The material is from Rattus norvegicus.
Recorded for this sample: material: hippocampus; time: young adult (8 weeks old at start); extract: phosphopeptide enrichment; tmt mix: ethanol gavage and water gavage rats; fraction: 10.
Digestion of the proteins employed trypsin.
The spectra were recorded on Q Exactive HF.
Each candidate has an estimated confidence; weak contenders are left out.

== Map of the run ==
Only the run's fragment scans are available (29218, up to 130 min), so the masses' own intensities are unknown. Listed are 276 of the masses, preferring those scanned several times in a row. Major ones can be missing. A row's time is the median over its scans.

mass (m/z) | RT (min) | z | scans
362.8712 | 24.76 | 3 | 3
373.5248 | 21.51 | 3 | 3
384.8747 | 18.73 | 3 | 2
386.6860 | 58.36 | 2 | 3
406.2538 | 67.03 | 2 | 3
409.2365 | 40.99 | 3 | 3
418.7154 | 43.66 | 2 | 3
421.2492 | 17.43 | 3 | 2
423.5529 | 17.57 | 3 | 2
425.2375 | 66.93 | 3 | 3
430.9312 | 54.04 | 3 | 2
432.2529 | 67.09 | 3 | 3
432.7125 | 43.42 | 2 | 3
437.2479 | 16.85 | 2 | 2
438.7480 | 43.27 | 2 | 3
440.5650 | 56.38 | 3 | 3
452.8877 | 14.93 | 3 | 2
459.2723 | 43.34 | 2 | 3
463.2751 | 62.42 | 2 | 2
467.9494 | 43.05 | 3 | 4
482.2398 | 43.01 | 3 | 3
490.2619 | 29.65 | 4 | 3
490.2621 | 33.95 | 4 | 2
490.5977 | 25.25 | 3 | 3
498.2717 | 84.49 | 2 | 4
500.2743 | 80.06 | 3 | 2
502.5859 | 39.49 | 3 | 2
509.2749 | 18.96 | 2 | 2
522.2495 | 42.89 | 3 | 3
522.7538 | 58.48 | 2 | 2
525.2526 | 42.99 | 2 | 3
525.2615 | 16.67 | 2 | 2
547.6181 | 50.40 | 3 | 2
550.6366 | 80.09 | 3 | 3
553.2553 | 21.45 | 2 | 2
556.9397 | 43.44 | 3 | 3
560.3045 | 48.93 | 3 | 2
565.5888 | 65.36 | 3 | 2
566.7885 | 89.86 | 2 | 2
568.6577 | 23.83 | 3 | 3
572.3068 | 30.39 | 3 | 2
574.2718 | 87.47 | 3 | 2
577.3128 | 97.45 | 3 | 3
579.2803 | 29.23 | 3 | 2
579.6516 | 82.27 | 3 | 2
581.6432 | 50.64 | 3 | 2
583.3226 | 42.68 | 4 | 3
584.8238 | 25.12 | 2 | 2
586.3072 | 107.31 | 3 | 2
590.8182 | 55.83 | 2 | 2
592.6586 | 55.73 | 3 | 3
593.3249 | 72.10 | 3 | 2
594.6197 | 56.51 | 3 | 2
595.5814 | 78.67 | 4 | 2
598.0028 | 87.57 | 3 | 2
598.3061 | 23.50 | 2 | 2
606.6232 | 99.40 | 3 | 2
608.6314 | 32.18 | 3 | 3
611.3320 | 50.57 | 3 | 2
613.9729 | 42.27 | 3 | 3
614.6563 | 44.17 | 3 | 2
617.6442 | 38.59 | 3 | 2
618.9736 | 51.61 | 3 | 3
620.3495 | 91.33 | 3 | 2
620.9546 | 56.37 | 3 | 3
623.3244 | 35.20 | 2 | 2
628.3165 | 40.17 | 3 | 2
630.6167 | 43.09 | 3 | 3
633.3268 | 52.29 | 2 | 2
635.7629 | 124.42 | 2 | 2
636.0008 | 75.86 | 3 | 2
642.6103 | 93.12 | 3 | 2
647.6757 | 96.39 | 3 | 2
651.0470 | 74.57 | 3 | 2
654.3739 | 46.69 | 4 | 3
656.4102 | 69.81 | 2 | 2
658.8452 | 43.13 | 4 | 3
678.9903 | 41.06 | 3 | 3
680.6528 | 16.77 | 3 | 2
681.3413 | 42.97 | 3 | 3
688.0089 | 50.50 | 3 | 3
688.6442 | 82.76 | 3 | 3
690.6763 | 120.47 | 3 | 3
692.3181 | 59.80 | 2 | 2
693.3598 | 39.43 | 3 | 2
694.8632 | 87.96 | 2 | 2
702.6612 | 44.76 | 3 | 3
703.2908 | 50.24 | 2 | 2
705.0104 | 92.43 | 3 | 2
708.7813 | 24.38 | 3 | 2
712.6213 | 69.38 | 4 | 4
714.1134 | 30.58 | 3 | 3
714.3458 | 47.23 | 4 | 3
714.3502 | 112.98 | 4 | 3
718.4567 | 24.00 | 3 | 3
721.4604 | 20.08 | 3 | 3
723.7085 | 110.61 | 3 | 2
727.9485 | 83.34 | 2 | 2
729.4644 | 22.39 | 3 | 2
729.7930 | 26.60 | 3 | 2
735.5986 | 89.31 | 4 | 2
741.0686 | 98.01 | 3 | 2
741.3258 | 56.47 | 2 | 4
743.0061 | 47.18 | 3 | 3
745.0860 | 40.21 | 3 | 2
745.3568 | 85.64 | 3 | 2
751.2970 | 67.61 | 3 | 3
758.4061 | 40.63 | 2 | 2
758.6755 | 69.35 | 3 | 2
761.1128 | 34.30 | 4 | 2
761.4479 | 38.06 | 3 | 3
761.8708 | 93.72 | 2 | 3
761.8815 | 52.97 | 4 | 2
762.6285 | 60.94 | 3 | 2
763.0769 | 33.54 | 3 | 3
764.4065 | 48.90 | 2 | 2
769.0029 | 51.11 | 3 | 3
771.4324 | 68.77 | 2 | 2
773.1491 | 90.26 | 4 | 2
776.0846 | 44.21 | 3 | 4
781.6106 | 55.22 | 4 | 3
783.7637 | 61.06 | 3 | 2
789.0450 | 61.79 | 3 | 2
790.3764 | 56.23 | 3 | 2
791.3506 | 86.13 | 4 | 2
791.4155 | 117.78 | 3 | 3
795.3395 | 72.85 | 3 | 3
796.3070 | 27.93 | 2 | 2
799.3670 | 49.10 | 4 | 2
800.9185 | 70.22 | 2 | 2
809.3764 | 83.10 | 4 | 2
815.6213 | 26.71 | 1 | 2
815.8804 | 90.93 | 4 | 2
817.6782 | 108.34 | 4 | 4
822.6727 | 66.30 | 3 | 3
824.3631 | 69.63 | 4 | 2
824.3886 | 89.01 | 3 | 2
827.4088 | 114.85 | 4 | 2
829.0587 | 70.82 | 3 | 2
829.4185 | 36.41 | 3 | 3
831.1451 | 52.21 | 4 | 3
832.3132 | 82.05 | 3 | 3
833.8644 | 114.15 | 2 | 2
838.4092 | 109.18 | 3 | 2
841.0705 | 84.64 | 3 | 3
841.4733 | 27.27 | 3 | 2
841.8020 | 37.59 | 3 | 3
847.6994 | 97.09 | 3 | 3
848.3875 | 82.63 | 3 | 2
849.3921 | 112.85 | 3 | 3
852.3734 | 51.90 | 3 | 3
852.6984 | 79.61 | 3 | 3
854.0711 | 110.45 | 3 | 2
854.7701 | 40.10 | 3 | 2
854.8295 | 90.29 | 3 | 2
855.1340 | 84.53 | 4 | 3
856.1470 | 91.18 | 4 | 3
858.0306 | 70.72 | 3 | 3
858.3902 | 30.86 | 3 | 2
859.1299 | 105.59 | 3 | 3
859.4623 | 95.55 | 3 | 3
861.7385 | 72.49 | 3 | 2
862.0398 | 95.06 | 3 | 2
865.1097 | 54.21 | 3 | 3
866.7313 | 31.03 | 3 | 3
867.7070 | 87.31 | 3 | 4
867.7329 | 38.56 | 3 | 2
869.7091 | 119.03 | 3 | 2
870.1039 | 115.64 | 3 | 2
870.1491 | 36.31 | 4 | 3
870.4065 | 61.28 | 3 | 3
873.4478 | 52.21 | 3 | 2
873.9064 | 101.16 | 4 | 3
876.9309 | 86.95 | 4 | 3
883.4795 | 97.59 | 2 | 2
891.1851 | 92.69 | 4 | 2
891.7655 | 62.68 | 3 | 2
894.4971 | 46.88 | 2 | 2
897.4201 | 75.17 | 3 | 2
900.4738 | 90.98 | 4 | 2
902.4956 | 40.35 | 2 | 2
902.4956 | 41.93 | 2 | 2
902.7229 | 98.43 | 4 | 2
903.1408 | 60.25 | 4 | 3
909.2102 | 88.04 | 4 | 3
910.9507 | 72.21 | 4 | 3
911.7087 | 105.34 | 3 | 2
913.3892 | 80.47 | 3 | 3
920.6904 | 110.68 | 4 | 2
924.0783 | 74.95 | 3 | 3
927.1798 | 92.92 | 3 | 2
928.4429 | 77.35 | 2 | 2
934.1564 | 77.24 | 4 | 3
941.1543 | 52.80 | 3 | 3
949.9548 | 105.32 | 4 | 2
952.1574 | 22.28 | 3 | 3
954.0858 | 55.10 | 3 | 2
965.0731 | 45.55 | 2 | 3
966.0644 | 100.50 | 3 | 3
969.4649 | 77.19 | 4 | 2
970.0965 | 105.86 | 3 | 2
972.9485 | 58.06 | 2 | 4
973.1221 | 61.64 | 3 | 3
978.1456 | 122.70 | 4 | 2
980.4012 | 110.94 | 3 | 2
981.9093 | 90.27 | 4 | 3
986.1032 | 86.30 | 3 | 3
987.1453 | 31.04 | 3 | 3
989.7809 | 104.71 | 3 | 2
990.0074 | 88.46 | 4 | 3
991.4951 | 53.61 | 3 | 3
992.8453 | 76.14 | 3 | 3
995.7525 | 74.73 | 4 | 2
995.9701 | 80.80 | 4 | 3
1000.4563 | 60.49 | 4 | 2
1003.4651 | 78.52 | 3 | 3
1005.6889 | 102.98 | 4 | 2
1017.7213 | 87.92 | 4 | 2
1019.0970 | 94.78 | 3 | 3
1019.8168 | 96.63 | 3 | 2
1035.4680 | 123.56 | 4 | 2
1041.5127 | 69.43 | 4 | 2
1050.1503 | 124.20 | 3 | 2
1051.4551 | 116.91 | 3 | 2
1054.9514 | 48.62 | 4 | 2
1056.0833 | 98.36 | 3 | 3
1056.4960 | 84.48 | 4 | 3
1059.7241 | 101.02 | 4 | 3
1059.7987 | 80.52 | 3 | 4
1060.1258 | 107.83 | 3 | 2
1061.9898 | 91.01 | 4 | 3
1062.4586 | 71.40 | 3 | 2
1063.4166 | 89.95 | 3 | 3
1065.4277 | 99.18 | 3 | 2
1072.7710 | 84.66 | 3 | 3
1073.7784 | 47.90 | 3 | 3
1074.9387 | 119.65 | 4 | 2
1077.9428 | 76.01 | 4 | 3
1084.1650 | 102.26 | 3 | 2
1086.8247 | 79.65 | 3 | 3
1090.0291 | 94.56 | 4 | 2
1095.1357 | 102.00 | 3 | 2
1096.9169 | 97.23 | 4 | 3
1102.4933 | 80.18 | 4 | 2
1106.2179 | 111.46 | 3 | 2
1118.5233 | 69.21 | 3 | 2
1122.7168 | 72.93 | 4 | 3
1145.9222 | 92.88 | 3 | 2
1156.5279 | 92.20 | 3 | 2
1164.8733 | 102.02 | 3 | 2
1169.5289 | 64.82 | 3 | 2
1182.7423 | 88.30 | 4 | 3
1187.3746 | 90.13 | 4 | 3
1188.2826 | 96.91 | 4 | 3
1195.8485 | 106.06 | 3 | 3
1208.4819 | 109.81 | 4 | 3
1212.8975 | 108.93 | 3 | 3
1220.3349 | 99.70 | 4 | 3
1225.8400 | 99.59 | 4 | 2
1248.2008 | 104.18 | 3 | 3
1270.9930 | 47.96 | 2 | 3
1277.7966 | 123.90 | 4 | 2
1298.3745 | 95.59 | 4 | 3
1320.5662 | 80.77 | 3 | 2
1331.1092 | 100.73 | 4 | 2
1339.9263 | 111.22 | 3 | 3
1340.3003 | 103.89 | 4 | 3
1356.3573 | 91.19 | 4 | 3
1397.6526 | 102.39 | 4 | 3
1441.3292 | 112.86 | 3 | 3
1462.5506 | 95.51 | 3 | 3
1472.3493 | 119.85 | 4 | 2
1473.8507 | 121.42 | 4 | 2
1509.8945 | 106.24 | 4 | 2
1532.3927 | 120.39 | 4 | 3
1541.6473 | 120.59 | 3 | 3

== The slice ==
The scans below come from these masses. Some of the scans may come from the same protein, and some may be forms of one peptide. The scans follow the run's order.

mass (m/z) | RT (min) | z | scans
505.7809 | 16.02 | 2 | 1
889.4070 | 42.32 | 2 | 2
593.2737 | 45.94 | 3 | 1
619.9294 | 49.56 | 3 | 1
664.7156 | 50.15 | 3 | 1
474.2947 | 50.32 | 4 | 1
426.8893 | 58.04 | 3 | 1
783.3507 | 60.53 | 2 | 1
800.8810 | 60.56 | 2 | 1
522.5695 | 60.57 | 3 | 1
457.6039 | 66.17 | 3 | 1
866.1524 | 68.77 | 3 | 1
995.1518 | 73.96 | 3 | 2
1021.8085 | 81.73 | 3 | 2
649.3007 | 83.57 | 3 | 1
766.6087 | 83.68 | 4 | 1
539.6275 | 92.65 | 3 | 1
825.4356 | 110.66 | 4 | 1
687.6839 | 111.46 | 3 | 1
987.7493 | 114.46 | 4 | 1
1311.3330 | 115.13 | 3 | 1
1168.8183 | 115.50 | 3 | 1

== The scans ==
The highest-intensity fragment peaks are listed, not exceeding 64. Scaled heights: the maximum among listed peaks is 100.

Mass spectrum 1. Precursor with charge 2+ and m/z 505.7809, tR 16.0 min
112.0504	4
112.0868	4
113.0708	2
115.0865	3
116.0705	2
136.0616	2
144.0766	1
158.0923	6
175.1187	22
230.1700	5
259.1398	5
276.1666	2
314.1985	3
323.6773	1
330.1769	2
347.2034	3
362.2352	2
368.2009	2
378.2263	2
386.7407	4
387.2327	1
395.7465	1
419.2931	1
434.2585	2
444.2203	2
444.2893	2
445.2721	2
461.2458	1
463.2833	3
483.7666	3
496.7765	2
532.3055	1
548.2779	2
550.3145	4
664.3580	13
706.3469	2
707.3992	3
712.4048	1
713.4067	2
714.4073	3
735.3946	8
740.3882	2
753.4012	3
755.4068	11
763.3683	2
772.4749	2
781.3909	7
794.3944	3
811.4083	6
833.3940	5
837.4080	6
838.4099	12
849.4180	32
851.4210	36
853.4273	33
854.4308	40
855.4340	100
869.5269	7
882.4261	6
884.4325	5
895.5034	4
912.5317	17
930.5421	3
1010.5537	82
Assignments: R-NH3 immonium = 112.0868, y1-NH3 = 158.0923, y1 = 175.1187, y2-NH3 = 259.1398, y2 = 276.1666, y3-NH3 = 330.1769, y3 = 347.2034, b1 = 362.2352, y4-NH3 = 444.2203, b2-H2O = 445.2721, y4 = 461.2458, b2 = 463.2833, parent-H2O++ = 496.7765, b3-H2O = 532.3055, y5 = 548.2779, b3 = 550.3145, b4 = 664.3580, a5 = 707.3992, b5 = 735.3946, parent = 1010.5537
Ranking:
1) [TMTpro]-GTSNATR | 90%
Source protein: Microtubule-associated protein tau (Mapt, P19332)

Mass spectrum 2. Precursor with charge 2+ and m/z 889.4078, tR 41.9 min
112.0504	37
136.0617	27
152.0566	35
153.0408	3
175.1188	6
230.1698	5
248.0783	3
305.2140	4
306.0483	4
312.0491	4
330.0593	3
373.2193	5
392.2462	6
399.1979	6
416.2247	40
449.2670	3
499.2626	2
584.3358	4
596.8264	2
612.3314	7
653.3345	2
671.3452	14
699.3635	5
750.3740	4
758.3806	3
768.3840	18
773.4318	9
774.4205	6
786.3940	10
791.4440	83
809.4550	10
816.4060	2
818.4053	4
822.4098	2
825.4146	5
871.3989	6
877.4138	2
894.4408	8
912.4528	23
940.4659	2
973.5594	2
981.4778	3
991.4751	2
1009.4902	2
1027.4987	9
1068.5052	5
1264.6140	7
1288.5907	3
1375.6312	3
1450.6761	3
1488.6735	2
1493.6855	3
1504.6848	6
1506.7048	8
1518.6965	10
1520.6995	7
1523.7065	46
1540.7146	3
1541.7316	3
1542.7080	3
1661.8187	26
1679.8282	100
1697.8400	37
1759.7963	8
Assignments: y1 = 175.1188, tag ion = 305.2140, b1 = 392.2462, y4-NH3 = 399.1979, y4 = 416.2247, b2 = 449.2670, y5-H2O = 499.2626, a3 = 584.3358, b3 = 612.3314, y7-H2O = 653.3345, y7 = 671.3452, b4 = 699.3635, y8 = 758.3806, b5-H3PO4 = 768.3840, y10-H2O = 894.4408, y10 = 912.4528, y11-H3PO4 = 981.4778, b8-H3PO4 = 1009.4902, y12-H3PO4 = 1068.5052, b11-H3PO4 = 1264.6140, y14-H3PO4 = 1288.5907
Ranking:
1) [TMTpro]-SGYSS[Phospho]PGSPGTPGSR | 90%
Source protein: Microtubule-associated protein tau (Mapt, P19332)

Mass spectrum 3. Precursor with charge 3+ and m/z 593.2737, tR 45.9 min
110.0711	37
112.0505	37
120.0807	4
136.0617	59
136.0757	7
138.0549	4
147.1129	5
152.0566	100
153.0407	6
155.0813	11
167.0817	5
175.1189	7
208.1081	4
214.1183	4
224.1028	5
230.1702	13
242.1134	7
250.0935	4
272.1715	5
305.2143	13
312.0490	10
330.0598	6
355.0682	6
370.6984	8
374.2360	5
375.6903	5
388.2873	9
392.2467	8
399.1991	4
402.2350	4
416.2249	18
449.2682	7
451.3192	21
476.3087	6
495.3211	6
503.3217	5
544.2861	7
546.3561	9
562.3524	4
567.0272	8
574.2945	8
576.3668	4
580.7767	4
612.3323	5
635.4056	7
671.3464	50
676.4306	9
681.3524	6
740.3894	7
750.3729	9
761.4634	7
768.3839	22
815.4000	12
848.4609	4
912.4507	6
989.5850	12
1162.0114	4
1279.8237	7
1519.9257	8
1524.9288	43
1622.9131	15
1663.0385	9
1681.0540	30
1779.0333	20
Same neutral mass as scan 2, at another charge, but 4 min later. The peaks in common include that scan's b1, b2, b3, y1, y4, y7 and y10.
Assignments: Y immonium = 136.0757, y1 = 175.1189, internal-PGS-H2O = 224.1028, internal-PGS = 242.1134, tag ion = 305.2143, b1 = 392.2467, y4-NH3 = 399.1991, y4 = 416.2249, b2 = 449.2682, y6 = 574.2945, b3 = 612.3323, y7 = 671.3464, b4-H2O = 681.3524, b5-H3PO4 = 768.3839, y9 = 815.4000, y10 = 912.4507
Ranking:
1) [TMTpro]-SGYSS[Phospho]PGSPGTPGSR | 60%
2) [TMTpro]-SGYS[Phospho]SPGSPGTPGSR | 40%
Source protein: Microtubule-associated protein tau (Mapt, P19332)

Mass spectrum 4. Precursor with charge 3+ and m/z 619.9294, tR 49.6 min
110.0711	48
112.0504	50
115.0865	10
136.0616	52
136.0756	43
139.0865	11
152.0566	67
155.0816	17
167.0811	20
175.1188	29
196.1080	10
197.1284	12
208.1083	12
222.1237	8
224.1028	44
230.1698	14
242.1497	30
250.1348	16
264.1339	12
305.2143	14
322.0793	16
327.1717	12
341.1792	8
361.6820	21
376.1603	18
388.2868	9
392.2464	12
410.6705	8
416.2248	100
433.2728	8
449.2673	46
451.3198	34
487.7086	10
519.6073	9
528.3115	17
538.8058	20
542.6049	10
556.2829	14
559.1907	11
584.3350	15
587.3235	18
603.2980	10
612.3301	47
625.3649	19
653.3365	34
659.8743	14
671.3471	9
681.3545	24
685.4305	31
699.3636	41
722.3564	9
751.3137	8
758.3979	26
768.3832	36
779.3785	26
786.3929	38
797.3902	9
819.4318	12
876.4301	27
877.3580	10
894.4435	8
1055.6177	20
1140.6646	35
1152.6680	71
Against scan 2, the neutral mass is about 79.97 Da heavier. Recurring here: scan 2's b1, b2, b3, b4, y1 and y4. Shifted by that mass: scan 2's y7 to 751.3137.
Assignments: Y immonium = 136.0756, y1 = 175.1188, y5-H3PO4++ = 250.1348, tag ion = 305.2143, internal-PGS[Phospho] = 322.0793, y7-H3PO4++ = 327.1717, y7++ = 376.1603, b1 = 392.2464, y8-H3PO4++ = 410.6705, y4 = 416.2248, b2 = 449.2673, y10-H3PO4++ = 487.7086, y6-H3PO4 = 556.2829, a3 = 584.3350, b3 = 612.3301, y7-H3PO4 = 653.3365, b4-H2O = 681.3545, b4 = 699.3636, y7 = 751.3137, a5 = 758.3979, b5-H2O = 768.3832, b5 = 786.3929, y9-H3PO4 = 877.3580
Ranking:
1) [TMTpro]-SGYSSPGS[Phospho]PGT[Phospho]PGSR | 95%
2) [TMTpro]-SGYSS[Phospho]PGSPGT[Phospho]PGSR | 5%
Source protein: Microtubule-associated protein tau (Mapt, P19332)

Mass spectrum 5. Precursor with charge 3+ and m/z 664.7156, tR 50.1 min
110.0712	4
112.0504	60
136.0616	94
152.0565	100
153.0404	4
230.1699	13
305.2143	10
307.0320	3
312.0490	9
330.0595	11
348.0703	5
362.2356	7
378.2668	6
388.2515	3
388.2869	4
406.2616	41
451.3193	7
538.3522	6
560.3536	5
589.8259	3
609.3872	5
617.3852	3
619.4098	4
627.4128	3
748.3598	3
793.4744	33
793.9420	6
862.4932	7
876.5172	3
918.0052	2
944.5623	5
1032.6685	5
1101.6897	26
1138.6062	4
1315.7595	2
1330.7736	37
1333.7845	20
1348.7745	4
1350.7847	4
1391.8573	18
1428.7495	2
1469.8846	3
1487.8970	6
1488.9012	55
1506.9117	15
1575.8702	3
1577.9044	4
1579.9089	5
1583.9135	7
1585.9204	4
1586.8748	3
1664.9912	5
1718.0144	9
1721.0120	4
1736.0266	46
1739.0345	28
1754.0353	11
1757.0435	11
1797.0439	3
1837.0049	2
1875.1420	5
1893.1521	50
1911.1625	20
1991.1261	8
Assignments: tag ion = 305.2143, a1 = 378.2668, b1 = 406.2616, y1 = 451.3193, y2 = 538.3522, y3 = 609.3872, internal-PPK[TMTpro] = 627.4128, y5 = 793.4744, y9++ = 793.9420, y6-H3PO4 = 862.4932, b4 = 1032.6685, b5-H3PO4 = 1101.6897, y8-H3PO4 = 1391.8573, y9-H3PO4 = 1488.9012, y9 = 1586.8748
Ranking:
1) [TMTpro]-TPPK[TMTpro]S[Phospho]PSASK[TMTpro] | 90%
2) [TMTpro]-TPPK[TMTpro]SPS[Phospho]ASK[TMTpro] | 10%
Source protein: Microtubule-associated protein tau (Mapt, P19332)

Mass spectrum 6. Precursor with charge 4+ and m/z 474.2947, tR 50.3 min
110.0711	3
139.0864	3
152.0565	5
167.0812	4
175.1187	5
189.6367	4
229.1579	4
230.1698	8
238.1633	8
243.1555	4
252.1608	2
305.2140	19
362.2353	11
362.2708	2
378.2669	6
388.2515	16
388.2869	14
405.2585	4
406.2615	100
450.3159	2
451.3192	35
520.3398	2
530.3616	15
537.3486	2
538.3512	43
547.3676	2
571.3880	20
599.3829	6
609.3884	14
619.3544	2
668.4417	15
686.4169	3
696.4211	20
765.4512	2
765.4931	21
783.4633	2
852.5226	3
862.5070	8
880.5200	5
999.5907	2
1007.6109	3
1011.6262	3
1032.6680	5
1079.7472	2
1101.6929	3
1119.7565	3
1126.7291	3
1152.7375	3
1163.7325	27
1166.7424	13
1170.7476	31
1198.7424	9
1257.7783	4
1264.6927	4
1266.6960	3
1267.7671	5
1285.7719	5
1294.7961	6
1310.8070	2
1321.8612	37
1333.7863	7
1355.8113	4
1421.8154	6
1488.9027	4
Against scan 5, the neutral mass is about 97.98 Da lighter. Shared peaks include that scan's b1, b4, y1, y2 and y3. Shifted by that mass: that scan's y9 to 1488.9027.
Assignments: internal-S[Dehydrated]P-CO = 139.0864, internal-S[Dehydrated]P = 167.0812, tag ion = 305.2140, a1 = 378.2669, b1 = 406.2615, y1 = 451.3192, y2-H2O = 520.3398, internal-PK[TMTpro] = 530.3616, y2 = 538.3512, internal-PK[TMTpro]S[Dehydrated] = 599.3829, y3 = 609.3884, internal-K[TMTpro]S[Dehydrated]PS = 686.4169, y4 = 696.4211, internal-PK[TMTpro]S[Dehydrated]PS = 783.4633, internal-PPK[TMTpro]S[Dehydrated]PS = 880.5200, b4 = 1032.6680, b5 = 1101.6929, a6 = 1170.7476, b6 = 1198.7424, a7 = 1257.7783, b7-H2O = 1267.7671, b7 = 1285.7719, y7 = 1294.7961, y9 = 1488.9027
Ranking:
1) [TMTpro]-TPPK[TMTpro]S[Dehydrated]PSASK[TMTpro] | 80%
2) [TMTpro]-TPPK[TMTpro]SPS[Dehydrated]ASK[TMTpro] | 5%
Source protein: Microtubule-associated protein tau (Mapt, P19332)

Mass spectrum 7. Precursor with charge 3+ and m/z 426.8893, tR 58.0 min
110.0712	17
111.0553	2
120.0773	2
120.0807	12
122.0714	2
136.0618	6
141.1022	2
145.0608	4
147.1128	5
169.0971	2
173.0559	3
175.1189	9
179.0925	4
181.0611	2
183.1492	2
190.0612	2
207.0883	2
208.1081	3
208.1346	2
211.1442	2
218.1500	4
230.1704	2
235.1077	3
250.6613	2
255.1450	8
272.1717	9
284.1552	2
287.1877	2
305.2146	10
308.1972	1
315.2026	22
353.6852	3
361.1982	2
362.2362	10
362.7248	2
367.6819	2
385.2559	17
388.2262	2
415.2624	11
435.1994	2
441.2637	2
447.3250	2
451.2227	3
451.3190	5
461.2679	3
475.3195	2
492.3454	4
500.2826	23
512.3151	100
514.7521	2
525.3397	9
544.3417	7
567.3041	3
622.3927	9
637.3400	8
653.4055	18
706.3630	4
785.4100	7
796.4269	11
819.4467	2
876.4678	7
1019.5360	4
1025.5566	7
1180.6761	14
Assignments: H immonium = 110.0712, y1 = 175.1189, y2-NH3 = 255.1450, y2 = 272.1717, tag ion = 305.2146, y6-H3PO4++ = 353.6852, b1 = 362.2362, y3 = 385.2559, a2 = 447.3250, b2 = 475.3195, y4 = 500.2826, b3-H3PO4 = 544.3417, y5 = 637.3400, y6-H3PO4 = 706.3630, b5-H3PO4 = 796.4269, y7-H3PO4 = 819.4467
Ranking:
1) [TMTpro]-GLS[Phospho]HDLPR | 99%
Source protein: Hdc homolog, cell cycle regulator (Heca, F1M590)

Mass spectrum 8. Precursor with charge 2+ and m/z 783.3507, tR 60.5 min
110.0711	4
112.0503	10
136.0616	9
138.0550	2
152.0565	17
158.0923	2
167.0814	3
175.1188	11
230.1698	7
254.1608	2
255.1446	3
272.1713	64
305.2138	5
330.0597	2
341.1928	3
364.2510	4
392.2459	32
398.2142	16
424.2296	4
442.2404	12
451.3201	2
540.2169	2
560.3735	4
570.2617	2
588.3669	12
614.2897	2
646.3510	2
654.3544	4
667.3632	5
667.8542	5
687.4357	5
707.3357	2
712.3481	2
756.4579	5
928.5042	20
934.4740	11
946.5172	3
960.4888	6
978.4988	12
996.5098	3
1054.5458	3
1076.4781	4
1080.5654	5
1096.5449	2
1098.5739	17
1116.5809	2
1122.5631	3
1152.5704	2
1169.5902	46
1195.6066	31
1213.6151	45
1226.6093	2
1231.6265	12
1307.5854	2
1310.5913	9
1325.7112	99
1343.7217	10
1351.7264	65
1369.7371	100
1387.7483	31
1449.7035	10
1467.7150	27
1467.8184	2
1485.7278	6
Assignments: y1-NH3 = 158.0923, y1 = 175.1188, y2-H2O = 254.1608, y2-NH3 = 255.1446, y2 = 272.1713, tag ion = 305.2138, y3-H3PO4 = 341.1928, a1 = 364.2510, b1 = 392.2459, y4-H3PO4 = 442.2404, y4 = 540.2169, a3 = 560.3735, b3 = 588.3669, y6-H3PO4 = 614.2897, b4 = 687.4357, b5-H3PO4 = 756.4579, b7-H3PO4 = 928.5042, y10-H3PO4 = 1076.4781
Ranking:
1) [TMTpro]-SPVVS[Phospho]GDTS[Phospho]PR | 98%
Source protein: Microtubule-associated protein tau (Mapt, P19332)

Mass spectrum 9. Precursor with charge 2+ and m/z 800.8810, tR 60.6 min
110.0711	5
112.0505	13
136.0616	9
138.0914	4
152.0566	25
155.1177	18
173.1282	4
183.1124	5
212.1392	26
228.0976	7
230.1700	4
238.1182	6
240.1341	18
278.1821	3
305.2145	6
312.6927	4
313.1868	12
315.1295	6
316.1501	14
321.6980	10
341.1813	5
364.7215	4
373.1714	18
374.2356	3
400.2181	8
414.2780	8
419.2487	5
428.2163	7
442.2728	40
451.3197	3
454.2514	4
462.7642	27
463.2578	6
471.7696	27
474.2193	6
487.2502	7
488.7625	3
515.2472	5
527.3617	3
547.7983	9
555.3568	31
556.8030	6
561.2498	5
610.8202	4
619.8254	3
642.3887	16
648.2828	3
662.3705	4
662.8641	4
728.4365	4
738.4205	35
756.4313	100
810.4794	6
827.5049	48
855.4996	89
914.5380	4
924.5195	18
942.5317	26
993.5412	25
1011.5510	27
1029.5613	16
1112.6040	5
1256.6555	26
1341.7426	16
Assignments: H immonium = 110.0711, tag ion = 305.2145, y3-H3PO4 = 316.1501, y4-H3PO4 = 373.1714, a1 = 414.2780, b1 = 442.2728, b6-H2O++ = 462.7642, b6-NH3++ = 463.2578, b6++ = 471.7696, y5-H3PO4 = 474.2193, a2 = 527.3617, b2 = 555.3568, b8-H2O++ = 556.8030, y6-H3PO4 = 561.2498, b3 = 642.3887, y7-H3PO4 = 648.2828, a4 = 728.4365, b4-H2O = 738.4205, b4 = 756.4313, a5 = 827.5049, b5 = 855.4996, a6 = 914.5380, b6-H2O = 924.5195, b6 = 942.5317, b7-H2O = 1011.5510, b7 = 1029.5613, b8-H2O = 1112.6040, b10-H3PO4 = 1256.6555
Ranking:
1) [TMTpro]-HLSNVSSTGS[Phospho]ID | 65%
2) [TMTpro]-HLSNVSST[Phospho]GSID | 30%
Source protein: Microtubule-associated protein tau (Mapt, P19332)

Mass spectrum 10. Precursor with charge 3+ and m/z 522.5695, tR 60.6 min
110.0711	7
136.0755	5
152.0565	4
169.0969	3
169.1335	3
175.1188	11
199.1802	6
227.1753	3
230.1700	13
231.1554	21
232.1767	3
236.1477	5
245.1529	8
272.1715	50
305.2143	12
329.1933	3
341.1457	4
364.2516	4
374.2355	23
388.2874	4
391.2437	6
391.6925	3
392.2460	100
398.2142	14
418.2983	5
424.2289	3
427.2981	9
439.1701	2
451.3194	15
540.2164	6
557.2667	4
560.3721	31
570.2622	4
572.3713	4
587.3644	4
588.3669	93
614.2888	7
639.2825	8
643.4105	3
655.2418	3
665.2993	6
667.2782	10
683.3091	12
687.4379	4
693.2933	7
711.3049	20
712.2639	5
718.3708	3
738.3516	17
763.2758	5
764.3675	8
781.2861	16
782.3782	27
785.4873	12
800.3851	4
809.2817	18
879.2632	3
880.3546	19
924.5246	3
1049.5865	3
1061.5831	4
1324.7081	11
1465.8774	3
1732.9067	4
The same neutral mass as scan 8, at another charge and at about the same time. Recurring here: that scan's b1, b3, b4, y1, y2 and y4.
Assignments: y1 = 175.1188, y2 = 272.1715, tag ion = 305.2143, a1 = 364.2516, b1 = 392.2460, y3 = 439.1701, y4 = 540.2164, y5-H3PO4 = 557.2667, a3 = 560.3721, b3 = 588.3669, y6-H3PO4 = 614.2888, y5 = 655.2418, b4 = 687.4379, y6 = 712.2639, y7-H3PO4 = 781.2861, y7 = 879.2632, y8-H3PO4 = 880.3546
Ranking:
1) [TMTpro]-SPVVS[Phospho]GDTS[Phospho]PR | 98%
Source protein: Microtubule-associated protein tau (Mapt, P19332)

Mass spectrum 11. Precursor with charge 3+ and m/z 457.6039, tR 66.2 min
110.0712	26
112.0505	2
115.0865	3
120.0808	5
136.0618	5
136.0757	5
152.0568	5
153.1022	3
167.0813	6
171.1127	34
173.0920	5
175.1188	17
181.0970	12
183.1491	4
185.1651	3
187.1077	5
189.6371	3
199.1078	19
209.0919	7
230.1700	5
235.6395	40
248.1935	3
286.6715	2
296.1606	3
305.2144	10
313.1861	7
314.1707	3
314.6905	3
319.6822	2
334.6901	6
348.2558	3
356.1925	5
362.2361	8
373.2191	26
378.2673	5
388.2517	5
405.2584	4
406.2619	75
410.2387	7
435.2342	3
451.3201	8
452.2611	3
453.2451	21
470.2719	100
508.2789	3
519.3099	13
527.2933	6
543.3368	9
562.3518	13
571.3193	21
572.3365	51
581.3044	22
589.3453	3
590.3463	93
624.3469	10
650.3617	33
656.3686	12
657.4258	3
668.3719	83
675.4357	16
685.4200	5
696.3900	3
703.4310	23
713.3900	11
Assignments: internal-PT-CO = 171.1127, y1 = 175.1188, internal-PT-H2O = 181.0970, internal-PT = 199.1078, y4++ = 235.6395, internal-PTP = 296.1606, tag ion = 305.2144, y6++ = 334.6901, y3-NH3 = 356.1925, y3 = 373.2191, a1 = 378.2673, b1 = 406.2619, y4-H2O = 452.2611, y4-NH3 = 453.2451, y4 = 470.2719, a3 = 562.3518, y5 = 571.3193, b3-H2O = 572.3365, b3 = 590.3463, y6-H2O = 650.3617, y6 = 668.3719, a4 = 675.4357, b4-H2O = 685.4200, b4 = 703.4310
Ranking:
1) [TMTpro]-TPSLPTPPTR | 99%
Source protein: Microtubule-associated protein tau (Mapt, P19332)

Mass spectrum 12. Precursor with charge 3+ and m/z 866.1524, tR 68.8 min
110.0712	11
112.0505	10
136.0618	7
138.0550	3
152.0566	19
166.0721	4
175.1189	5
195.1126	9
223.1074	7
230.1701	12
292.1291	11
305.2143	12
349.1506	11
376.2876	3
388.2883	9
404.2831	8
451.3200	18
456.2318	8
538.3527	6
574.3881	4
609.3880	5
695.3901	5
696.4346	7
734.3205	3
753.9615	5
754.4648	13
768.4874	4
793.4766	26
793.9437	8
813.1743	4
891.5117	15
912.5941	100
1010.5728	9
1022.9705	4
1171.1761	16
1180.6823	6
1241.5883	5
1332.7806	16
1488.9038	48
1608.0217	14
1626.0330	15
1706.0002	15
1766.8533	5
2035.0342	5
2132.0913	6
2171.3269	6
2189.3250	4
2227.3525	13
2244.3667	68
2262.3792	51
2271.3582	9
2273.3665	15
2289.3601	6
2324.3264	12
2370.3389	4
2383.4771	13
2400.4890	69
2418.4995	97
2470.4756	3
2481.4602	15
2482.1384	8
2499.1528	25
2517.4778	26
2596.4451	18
Relative to scan 5, the neutral mass is about 604.31 Da heavier. Shared peaks include that scan's y1, y2, y3, y5 and y9++. Moved by the same mass: that scan's b1 to 1010.5728 (b6 here).
Assignments: tag ion = 305.2143, a1 = 376.2876, b1 = 404.2831, y1 = 451.3200, y2 = 538.3527, b3 = 574.3881, y3 = 609.3880, y5 = 793.4766, y9++ = 793.9437, b6-H3PO4 = 912.5941, b6 = 1010.5728, y9-H3PO4 = 1488.9038, b10-H3PO4 = 1706.0002, parent = 2596.4451
Ranking:
1) [TMTpro]-VAVVRT[Phospho]PPK[TMTpro]S[Phospho]PSASK[TMTpro] | 98%
Source protein: Microtubule-associated protein tau (Mapt, P19332)

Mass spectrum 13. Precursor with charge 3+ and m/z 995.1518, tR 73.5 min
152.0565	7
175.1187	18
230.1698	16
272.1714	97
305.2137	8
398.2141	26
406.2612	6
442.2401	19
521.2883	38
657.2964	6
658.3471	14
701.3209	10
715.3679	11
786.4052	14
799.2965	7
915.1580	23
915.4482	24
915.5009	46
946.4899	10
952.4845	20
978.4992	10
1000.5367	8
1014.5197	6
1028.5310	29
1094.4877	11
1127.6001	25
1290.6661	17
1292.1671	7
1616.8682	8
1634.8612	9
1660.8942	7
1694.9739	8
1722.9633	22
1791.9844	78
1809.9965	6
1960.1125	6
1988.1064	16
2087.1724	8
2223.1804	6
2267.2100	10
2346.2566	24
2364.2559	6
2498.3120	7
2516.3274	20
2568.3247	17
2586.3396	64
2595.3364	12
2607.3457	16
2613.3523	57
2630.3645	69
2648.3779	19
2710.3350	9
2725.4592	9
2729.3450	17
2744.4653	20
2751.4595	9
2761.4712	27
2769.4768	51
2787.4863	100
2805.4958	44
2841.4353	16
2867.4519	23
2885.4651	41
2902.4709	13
Assignments: y1 = 175.1187, y2 = 272.1714, tag ion = 305.2137, b1 = 406.2612, y4-H3PO4 = 442.2401, b2 = 521.2883, b3 = 658.3471, y7-H3PO4 = 701.3209, b4 = 715.3679, b5 = 786.4052, y7 = 799.2965, b6 = 915.4482, a7 = 1000.5367, b7 = 1028.5310, y10 = 1094.4877, b8 = 1127.6001, b9 = 1290.6661, a10 = 1694.9739, b10 = 1722.9633, b11-H3PO4 = 1791.9844, b13-H3PO4 = 1988.1064, b14-H3PO4 = 2087.1724, b17-H3PO4 = 2346.2566
Ranking:
1) [TMTpro]-TDHGAEIVYK[TMTpro]S[Phospho]PVVSGDTS[Phospho]PR | 95%
Source protein: Microtubule-associated protein tau (Mapt, P19332)

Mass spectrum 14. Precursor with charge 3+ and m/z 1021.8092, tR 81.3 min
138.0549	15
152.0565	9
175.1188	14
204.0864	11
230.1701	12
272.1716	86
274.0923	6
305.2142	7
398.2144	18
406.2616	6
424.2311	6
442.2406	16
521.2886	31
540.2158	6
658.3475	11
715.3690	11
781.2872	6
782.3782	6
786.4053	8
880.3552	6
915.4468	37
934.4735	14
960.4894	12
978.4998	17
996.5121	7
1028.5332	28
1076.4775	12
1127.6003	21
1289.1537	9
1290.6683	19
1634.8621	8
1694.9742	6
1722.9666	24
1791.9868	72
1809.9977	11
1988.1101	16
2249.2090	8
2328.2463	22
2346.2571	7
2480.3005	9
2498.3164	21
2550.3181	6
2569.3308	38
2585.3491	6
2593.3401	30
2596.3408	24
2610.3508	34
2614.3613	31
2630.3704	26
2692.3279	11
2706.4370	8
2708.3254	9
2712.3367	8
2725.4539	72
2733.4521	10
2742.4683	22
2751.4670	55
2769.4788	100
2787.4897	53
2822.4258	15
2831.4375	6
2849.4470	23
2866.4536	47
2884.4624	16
Relative to scan 13, the neutral mass is about 79.97 Da heavier. Recurring here: that scan's b5, b6, b7, b8, b9, b10, y1 and y2.
Assignments: y1 = 175.1188, y2 = 272.1716, tag ion = 305.2142, b1 = 406.2616, y4-H3PO4 = 442.2406, b2 = 521.2886, y4 = 540.2158, b3 = 658.3475, b4 = 715.3690, y7-H3PO4 = 781.2872, b5 = 786.4053, y8-H3PO4 = 880.3552, b6 = 915.4468, b7 = 1028.5332, y10-H3PO4 = 1076.4775, b8 = 1127.6003, b9 = 1290.6683, a10 = 1694.9742, b10 = 1722.9666, b11-H3PO4 = 1791.9868, b13-H3PO4 = 1988.1101
Ranking:
1) [TMTpro]-TDHGAEIVYK[TMTpro]S[Phospho]PVVS[Phospho]GDTS[Phospho]PR | 95%
Source protein: Microtubule-associated protein tau (Mapt, P19332)

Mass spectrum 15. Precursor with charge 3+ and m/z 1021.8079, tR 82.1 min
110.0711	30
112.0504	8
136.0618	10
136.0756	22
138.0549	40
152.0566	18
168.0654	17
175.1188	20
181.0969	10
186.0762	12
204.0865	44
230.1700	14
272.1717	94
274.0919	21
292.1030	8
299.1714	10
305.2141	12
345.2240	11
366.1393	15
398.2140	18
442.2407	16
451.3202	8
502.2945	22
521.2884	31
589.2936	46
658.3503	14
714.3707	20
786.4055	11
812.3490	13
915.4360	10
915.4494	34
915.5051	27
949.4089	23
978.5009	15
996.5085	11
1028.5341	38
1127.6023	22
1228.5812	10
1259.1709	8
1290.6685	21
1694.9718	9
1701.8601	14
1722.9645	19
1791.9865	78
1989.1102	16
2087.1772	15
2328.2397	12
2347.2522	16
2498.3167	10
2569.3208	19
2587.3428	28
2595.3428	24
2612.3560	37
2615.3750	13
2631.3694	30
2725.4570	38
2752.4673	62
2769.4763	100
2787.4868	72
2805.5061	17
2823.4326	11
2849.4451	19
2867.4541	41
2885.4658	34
The same precursor as scan 14. Recurring here: scan 14's b5, b6, b7, b8, b9, b10, y1 and y2.
Assignments: H immonium = 110.0711, Y immonium = 136.0756, y1 = 175.1188, y2 = 272.1717, tag ion = 305.2141, y4-H3PO4 = 442.2407, b2 = 521.2884, b3 = 658.3503, b5 = 786.4055, b6 = 915.4494, b7 = 1028.5341, b8 = 1127.6023, b9 = 1290.6685, a10 = 1694.9718, b10 = 1722.9645, b11-H3PO4 = 1791.9865, b14-H3PO4 = 2087.1772
Ranking:
1) [TMTpro]-TDHGAEIVYK[TMTpro]S[Phospho]PVVS[Phospho]GDTS[Phospho]PR | 90%
Source protein: Microtubule-associated protein tau (Mapt, P19332)

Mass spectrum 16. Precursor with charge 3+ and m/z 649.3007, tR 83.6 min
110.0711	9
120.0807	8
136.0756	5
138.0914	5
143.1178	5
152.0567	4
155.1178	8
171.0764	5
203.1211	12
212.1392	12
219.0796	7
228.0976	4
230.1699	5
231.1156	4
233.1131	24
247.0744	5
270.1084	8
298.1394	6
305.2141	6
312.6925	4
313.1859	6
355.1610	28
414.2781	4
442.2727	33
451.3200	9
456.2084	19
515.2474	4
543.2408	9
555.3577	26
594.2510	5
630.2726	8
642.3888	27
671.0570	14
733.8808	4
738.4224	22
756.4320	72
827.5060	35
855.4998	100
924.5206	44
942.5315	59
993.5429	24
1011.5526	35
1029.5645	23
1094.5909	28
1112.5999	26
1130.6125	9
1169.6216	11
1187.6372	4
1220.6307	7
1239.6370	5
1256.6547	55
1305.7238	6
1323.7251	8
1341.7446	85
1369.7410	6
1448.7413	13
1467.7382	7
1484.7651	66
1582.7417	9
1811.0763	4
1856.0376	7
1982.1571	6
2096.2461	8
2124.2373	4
Assignments: H immonium = 110.0711, internal-MV-CO = 203.1211, internal-DM-CO = 219.0796, internal-MV = 231.1156, y2 = 233.1131, internal-DM = 247.0744, tag ion = 305.2141, b3-H2O++ = 312.6925, a1 = 414.2781, b1 = 442.2727, b2 = 555.3577, b3 = 642.3888, b4-H2O = 738.4224, b4 = 756.4320, a5 = 827.5060, b5 = 855.4998, b6-H2O = 924.5206, b6 = 942.5315, b7-H2O = 1011.5526, b7 = 1029.5645, b8-H2O = 1112.5999, b8 = 1130.6125, b9-H2O = 1169.6216, b9 = 1187.6372, b10-H3PO4 = 1256.6547, b11-H3PO4 = 1369.7410, b12-H3PO4 = 1484.7651, b12 = 1582.7417
Ranking:
1) [TMTpro]-HLSNVSSTGS[Phospho]IDMVD | 98%
Source protein: Microtubule-associated protein tau (Mapt, P19332)

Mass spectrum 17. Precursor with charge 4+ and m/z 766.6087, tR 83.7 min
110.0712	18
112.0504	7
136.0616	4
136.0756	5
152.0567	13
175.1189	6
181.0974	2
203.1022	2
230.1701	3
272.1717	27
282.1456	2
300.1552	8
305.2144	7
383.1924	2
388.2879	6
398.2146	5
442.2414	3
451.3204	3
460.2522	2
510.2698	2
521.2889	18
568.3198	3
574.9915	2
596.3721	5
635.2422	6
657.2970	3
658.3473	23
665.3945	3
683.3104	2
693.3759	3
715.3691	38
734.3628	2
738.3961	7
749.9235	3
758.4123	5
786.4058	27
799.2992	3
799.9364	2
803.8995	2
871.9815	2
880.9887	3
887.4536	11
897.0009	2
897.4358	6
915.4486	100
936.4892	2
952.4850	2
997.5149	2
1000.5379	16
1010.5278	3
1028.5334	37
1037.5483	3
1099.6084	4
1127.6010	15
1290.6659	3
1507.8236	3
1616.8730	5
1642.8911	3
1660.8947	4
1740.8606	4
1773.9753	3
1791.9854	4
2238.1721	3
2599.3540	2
The same neutral mass as scan 14, at another charge, but 2 min later. Shared peaks include scan 14's b4, b5, b6, b7, b8, b9, y1 and y2.
Assignments: H immonium = 110.0712, Y immonium = 136.0756, y1 = 175.1189, y2 = 272.1717, tag ion = 305.2144, y4-H3PO4 = 442.2414, b2 = 521.2889, b10+++ = 574.9915, internal-YK[TMTpro] = 596.3721, internal-PVVS[Phospho]GD = 635.2422, b3 = 658.3473, b4 = 715.3691, a5 = 758.4123, b5 = 786.4058, a6 = 887.4536, b6-H2O = 897.4358, b6 = 915.4486, b11-H2O++ = 936.4892, a7 = 1000.5379, b7-H2O = 1010.5278, b7 = 1028.5334, a8 = 1099.6084, b8 = 1127.6010, b9 = 1290.6659, b11-H3PO4 = 1791.9854
Ranking:
1) [TMTpro]-TDHGAEIVYK[TMTpro]S[Phospho]PVVS[Phospho]GDTS[Phospho]PR | 55%
2) [TMTpro]-TDHGAEIVY[Phospho]K[TMTpro]S[Phospho]PVVS[Phospho]GDTSPR | 25%
3) [TMTpro]-TDHGAEIVY[Phospho]K[TMTpro]S[Phospho]PVVSGDTS[Phospho]PR | 5%
4) [TMTpro]-TDHGAEIVYK[TMTpro]S[Phospho]PVVS[Phospho]GDT[Phospho]SPR | 5%
Source protein: Microtubule-associated protein tau (Mapt, P19332)

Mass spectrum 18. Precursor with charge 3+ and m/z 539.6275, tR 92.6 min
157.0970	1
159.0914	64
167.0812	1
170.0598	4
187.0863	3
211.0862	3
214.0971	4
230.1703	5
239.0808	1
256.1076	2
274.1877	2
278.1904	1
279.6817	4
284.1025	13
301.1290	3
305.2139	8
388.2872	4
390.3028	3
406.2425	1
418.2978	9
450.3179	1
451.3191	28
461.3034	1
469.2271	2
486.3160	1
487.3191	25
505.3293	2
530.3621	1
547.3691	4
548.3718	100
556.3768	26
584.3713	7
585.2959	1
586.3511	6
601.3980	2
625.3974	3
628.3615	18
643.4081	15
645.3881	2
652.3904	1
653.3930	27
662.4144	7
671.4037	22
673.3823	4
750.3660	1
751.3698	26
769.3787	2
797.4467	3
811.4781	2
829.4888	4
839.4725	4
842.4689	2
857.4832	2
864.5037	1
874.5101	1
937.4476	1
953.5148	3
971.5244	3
Assignments: W immonium = 159.0914, internal-WN = 301.1290, tag ion = 305.2139, a1 = 390.3028, b1 = 418.2978, y1 = 451.3191, b2-H3PO4 = 487.3191, y2-H2O = 530.3621, y2 = 548.3718, b3-H3PO4 = 584.3713, b2 = 585.2959, y3-NH3 = 645.3881, y3 = 662.4144, b4-H3PO4 = 671.4037, b4-H2O = 751.3698, b4 = 769.3787, b5-H3PO4 = 857.4832, b5-H2O = 937.4476, b6-H3PO4 = 971.5244
Ranking:
1) [TMTpro]-LS[Phospho]PSWNPK[TMTpro] | 99%
Source protein: Autophagy related 2B (Atg2b, F1MAF8)

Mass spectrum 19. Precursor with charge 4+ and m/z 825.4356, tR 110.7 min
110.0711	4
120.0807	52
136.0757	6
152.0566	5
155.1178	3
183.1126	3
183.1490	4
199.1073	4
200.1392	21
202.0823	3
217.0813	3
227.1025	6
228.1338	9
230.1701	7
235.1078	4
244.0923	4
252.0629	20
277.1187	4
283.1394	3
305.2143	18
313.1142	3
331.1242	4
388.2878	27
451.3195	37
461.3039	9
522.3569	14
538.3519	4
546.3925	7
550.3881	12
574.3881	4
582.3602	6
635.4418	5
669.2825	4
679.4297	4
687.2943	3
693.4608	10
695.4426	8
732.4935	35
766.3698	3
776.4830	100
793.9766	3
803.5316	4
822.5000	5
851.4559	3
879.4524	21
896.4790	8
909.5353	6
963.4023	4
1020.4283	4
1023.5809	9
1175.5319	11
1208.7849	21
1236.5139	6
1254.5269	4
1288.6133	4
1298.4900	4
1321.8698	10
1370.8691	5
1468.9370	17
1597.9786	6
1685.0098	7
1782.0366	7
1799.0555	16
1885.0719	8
Assignments: F immonium = 120.0807, internal-PE-CO = 199.1073, a2 = 200.1392, internal-NS = 202.0823, internal-SE = 217.0813, internal-PE = 227.1025, b2 = 228.1338, internal-FS = 235.1078, internal-DQ = 244.0923, internal-EF = 277.1187, tag ion = 305.2143, internal-DQS-H2O = 313.1142, internal-DQS = 331.1242, y1 = 451.3195, internal-LK[TMTpro] = 546.3925, y2 = 550.3881, b6-H2O = 669.2825, y3 = 679.4297, b6 = 687.2943, internal-FLK[TMTpro] = 693.4608, y4 = 776.4830, internal-EFLK[TMTpro] = 822.5000, b8 = 963.4023, b9 = 1020.4283, y5 = 1208.7849, b11-H2O = 1236.5139, b11 = 1254.5269, y6 = 1321.8698, y7 = 1468.9370, y8 = 1597.9786, y9 = 1685.0098, y10-NH3 = 1782.0366, y10 = 1799.0555
Ranking:
1) NIDQSEFEGFSFVNSEFLK[TMTpro]PEVK[TMTpro] | 99%
Source protein: Protein kinase C beta type (Prkcb1, A6I8X6)

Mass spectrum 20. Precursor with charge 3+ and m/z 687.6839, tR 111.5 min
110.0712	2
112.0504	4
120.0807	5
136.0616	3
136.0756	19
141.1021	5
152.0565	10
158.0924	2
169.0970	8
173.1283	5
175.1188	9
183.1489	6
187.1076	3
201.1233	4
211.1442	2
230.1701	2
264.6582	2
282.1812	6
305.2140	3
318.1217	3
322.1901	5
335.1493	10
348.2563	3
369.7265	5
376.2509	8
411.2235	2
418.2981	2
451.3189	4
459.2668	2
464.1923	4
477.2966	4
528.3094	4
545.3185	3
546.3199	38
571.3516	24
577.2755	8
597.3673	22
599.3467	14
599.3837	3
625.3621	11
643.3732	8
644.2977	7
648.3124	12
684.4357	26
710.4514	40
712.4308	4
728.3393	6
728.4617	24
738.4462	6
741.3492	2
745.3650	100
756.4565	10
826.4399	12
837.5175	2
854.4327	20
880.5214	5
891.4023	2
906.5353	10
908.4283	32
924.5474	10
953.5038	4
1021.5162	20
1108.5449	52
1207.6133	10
Assignments: Y immonium = 136.0756, internal-PA-CO = 141.1021, y1-NH3 = 158.0924, internal-PA = 169.0970, internal-SL-CO = 173.1283, y1 = 175.1188, internal-PL-CO = 183.1489, internal-VS = 187.1076, internal-SL = 201.1233, internal-PL = 211.1442, internal-PAL = 282.1812, tag ion = 305.2140, y2-NH3 = 318.1217, y2 = 335.1493, a1 = 348.2563, b1 = 376.2509, internal-PALE = 411.2235, y3 = 464.1923, b2 = 477.2966, b3-H3PO4 = 546.3199, y4 = 577.2755, b4-H3PO4 = 643.3732, b3 = 644.2977, y5 = 648.3124, y6-NH3 = 728.3393, b4 = 741.3492, y6 = 745.3650, b5-H3PO4 = 756.4565, a5 = 826.4399, b5 = 854.4327, y7-NH3 = 891.4023, y7 = 908.4283, b6 = 953.5038, y8 = 1021.5162, y9 = 1108.5449, y10 = 1207.6133
Ranking:
1) [TMTpro]-ATS[Phospho]PLVSLYPALEC[Carbamidomethyl]R | 98%
Source protein: OTU domain-containing protein 5 (Otud5, Q2YDU3)

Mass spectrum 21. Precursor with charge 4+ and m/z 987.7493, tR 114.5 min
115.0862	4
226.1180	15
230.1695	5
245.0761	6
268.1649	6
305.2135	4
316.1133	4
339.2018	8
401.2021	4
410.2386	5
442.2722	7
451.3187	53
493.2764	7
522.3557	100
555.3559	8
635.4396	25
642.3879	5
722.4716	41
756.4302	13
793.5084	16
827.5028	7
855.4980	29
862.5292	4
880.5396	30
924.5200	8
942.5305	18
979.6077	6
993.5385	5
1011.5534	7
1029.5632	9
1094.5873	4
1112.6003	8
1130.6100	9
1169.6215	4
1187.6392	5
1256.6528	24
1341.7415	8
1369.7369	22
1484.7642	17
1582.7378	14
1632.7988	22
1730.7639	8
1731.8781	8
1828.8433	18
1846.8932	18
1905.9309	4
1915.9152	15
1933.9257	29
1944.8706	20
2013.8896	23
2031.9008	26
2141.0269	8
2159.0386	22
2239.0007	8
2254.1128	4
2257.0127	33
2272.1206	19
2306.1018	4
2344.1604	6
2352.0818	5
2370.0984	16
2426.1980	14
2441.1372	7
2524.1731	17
Against scan 16, the neutral mass is about 2002.09 Da heavier. Shared peaks include scan 16's b3, b4, b5, b6, b7, b8, b9 and b12.
Assignments: internal-PQ = 226.1180, internal-DE = 245.0761, tag ion = 305.2135, internal-ADE = 316.1133, internal-PQL = 339.2018, internal-TLAD = 401.2021, internal-PQLA = 410.2386, b1 = 442.2722, y1 = 451.3187, y2 = 522.3557, b2 = 555.3559, y3 = 635.4396, b3 = 642.3879, y4 = 722.4716, b4 = 756.4302, y5 = 793.5084, a5 = 827.5028, b5 = 855.4980, y6-H2O = 862.5292, y6 = 880.5396, b6-H2O = 924.5200, b6 = 942.5305, y7 = 979.6077, b7-H2O = 1011.5534, b7 = 1029.5632, b8-H2O = 1112.6003, b8 = 1130.6100, b9-H2O = 1169.6215, b9 = 1187.6392, b10-H3PO4 = 1256.6528, b11-H3PO4 = 1369.7369, b12-H3PO4 = 1484.7642, b12 = 1582.7378, b14 = 1828.8433, b16-NH3 = 2013.8896, b18-NH3 = 2239.0007, b19-NH3 = 2352.0818, b21-NH3 = 2524.1731
Ranking:
1) [TMTpro]-HLSNVSSTGS[Phospho]IDM[Oxidation]VDSPQLATLADEVSASLAK[TMTpro] | 85%
2) [TMTpro]-HLSNVSSTGSIDM[Oxidation]VDS[Phospho]PQLATLADEVSASLAK[TMTpro] | 15%
Source protein: Microtubule-associated protein tau (Mapt, P19332)

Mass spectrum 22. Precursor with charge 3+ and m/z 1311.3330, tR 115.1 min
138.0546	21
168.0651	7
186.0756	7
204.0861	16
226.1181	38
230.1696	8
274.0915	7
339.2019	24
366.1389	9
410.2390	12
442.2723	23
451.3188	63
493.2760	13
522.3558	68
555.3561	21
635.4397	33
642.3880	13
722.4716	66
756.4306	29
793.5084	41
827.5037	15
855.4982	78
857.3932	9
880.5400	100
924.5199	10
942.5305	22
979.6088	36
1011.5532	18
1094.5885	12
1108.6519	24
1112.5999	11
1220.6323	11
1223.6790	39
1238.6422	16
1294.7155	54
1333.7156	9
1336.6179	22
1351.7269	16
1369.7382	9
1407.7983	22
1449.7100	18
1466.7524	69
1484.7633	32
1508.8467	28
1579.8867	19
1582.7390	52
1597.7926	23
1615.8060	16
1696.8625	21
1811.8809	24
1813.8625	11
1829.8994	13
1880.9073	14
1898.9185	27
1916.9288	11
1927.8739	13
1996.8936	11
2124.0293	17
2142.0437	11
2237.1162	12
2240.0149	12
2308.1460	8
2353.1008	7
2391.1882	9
Assignments: internal-PQ = 226.1181, internal-PQL = 339.2019, internal-PQLA = 410.2390, b1 = 442.2723, y1 = 451.3188, y2 = 522.3558, b2 = 555.3561, y3 = 635.4397, b3 = 642.3880, y4 = 722.4716, b4 = 756.4306, y5 = 793.5084, a5 = 827.5037, b5 = 855.4982, b13++ = 857.3932, y6 = 880.5400, b6-H2O = 924.5199, b6 = 942.5305, y7 = 979.6088, b7-H3PO4 = 1011.5532, y8 = 1108.6519, b8-H3PO4 = 1112.5999, y9 = 1223.6790, y10 = 1294.7155, b10-H2O = 1336.6179, b11-H3PO4 = 1369.7382, y11 = 1407.7983, b11-H2O = 1449.7100, b12-H3PO4 = 1484.7633, y12 = 1508.8467, y13 = 1579.8867, b12 = 1582.7390, b13-H3PO4 = 1615.8060, y31-H3PO4++ = 1696.8625, b15-H3PO4 = 1829.8994, b16-H3PO4 = 1916.9288, b15 = 1927.8739, b16-H2O = 1996.8936, b18-H3PO4 = 2142.0437, b18 = 2240.0149, b19 = 2353.1008
Ranking:
1) [TMTpro]-HLSNVSS[Phospho]TGSIDMVDSPQLATLADEVSASLAK[TMTpro] | 45%
2) [TMTpro]-HLSNVSST[Phospho]GSIDMVDSPQLATLADEVSASLAK[TMTpro] | 30%
3) [TMTpro]-HLSNVSSTGS[Phospho]IDMVDSPQLATLADEVSASLAK[TMTpro] | 25%
Source protein: Microtubule-associated protein tau (Mapt, P19332)

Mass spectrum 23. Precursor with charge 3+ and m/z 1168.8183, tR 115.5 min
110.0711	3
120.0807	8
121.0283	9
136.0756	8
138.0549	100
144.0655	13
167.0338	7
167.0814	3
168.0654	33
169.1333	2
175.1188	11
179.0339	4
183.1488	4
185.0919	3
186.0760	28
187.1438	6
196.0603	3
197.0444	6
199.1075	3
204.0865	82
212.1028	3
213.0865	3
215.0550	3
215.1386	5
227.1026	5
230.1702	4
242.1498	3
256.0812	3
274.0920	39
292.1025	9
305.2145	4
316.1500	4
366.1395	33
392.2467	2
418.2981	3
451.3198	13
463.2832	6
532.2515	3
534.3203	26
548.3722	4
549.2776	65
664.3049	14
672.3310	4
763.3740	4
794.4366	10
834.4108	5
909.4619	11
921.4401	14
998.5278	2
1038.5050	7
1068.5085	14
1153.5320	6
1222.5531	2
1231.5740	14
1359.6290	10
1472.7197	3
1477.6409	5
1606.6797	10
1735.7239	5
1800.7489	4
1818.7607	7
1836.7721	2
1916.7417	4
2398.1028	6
Assignments: F immonium = 120.0807, Y immonium = 136.0756, y1 = 175.1188, tag ion = 305.2145, b1 = 392.2467, b2 = 463.2832, y4-NH3 = 532.2515, b3 = 534.3203, y4 = 549.2776, y5 = 664.3049, y6 = 763.3740, b5 = 794.4366, y7 = 834.4108, b6 = 909.4619, y8 = 921.4401, b7 = 1038.5050, y9 = 1068.5085, b8 = 1153.5320, b9-H3PO4 = 1222.5531, y10 = 1231.5740, y11 = 1359.6290, y12 = 1472.7197
Ranking:
1) [TMTpro]-SAAPYDEDS[Phospho]GS[Phospho]EEETLQYFSAVDPNYR | 50%
2) [TMTpro]-SAAPYDEDS[Phospho]GSEEET[Phospho]LQYFSAVDPNYR | 35%
3) [TMTpro]-SAAPYDEDSGS[Phospho]EEET[Phospho]LQYFSAVDPNYR | 15%
Source protein: Autophagy related 2B (Atg2b, F1MAF8)

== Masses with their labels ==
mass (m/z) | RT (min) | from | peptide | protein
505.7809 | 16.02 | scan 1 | [TMTpro]-GTSNATR | Mapt
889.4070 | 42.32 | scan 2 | [TMTpro]-SGYSS[Phospho]PGSPGTPGSR | Mapt
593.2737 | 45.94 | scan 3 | [TMTpro]-SGYSS[Phospho]PGSPGTPGSR (site uncertain) | Mapt
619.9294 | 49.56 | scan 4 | [TMTpro]-SGYSSPGS[Phospho]PGT[Phospho]PGSR (site uncertain) | Mapt
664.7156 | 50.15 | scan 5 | [TMTpro]-TPPK[TMTpro]S[Phospho]PSASK[TMTpro] (site uncertain) | Mapt
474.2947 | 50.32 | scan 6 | [TMTpro]-TPPK[TMTpro]S[Dehydrated]PSASK[TMTpro] (site uncertain) | Mapt
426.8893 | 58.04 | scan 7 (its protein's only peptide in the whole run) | [TMTpro]-GLS[Phospho]HDLPR | Heca (rests on one peptide)
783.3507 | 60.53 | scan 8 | [TMTpro]-SPVVS[Phospho]GDTS[Phospho]PR | Mapt
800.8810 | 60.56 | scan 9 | [TMTpro]-HLSNVSSTGS[Phospho]ID (site uncertain) | Mapt
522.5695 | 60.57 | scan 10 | [TMTpro]-SPVVS[Phospho]GDTS[Phospho]PR | Mapt
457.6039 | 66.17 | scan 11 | [TMTpro]-TPSLPTPPTR | Mapt
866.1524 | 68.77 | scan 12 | [TMTpro]-VAVVRT[Phospho]PPK[TMTpro]S[Phospho]PSASK[TMTpro] | Mapt
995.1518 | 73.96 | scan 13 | [TMTpro]-TDHGAEIVYK[TMTpro]S[Phospho]PVVSGDTS[Phospho]PR | Mapt
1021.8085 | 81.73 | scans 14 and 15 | [TMTpro]-TDHGAEIVYK[TMTpro]S[Phospho]PVVS[Phospho]GDTS[Phospho]PR | Mapt
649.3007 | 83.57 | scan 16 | [TMTpro]-HLSNVSSTGS[Phospho]IDMVD | Mapt
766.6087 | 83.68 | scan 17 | [TMTpro]-TDHGAEIVYK[TMTpro]S[Phospho]PVVS[Phospho]GDTS[Phospho]PR (site uncertain) | Mapt
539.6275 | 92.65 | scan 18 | [TMTpro]-LS[Phospho]PSWNPK[TMTpro] | Atg2b
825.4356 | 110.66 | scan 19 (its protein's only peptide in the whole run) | NIDQSEFEGFSFVNSEFLK[TMTpro]PEVK[TMTpro] | Prkcb1 (rests on one peptide)
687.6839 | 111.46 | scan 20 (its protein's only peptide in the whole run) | [TMTpro]-ATS[Phospho]PLVSLYPALEC[Carbamidomethyl]R | Otud5 (rests on one peptide)
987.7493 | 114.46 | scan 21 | [TMTpro]-HLSNVSSTGS[Phospho]IDM[Oxidation]VDSPQLATLADEVSASLAK[TMTpro] (site uncertain) | Mapt
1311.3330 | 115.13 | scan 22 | [TMTpro]-HLSNVSS[Phospho]TGSIDMVDSPQLATLADEVSASLAK[TMTpro] (site uncertain) | Mapt
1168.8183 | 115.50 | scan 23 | [TMTpro]-SAAPYDEDS[Phospho]GS[Phospho]EEETLQYFSAVDPNYR (site uncertain) | Atg2b

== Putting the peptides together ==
- Scans 1, 2, 3, 4, 5, 6, 8, 9, 10, 11, 12, 13, 14, 15, 16, 17, 21 and 22: 10 peptides of Microtubule-associated protein tau (Mapt, P19332). These scans cover residues 475-481, 506-520, 523-532, 537-551 and 697-749 of its 752 residues.
- Scans 18 and 23: 2 peptides of Autophagy related 2B (Atg2b, F1MAF8). These scans cover residues 254-261 and 1007-1033 of its 2076 residues.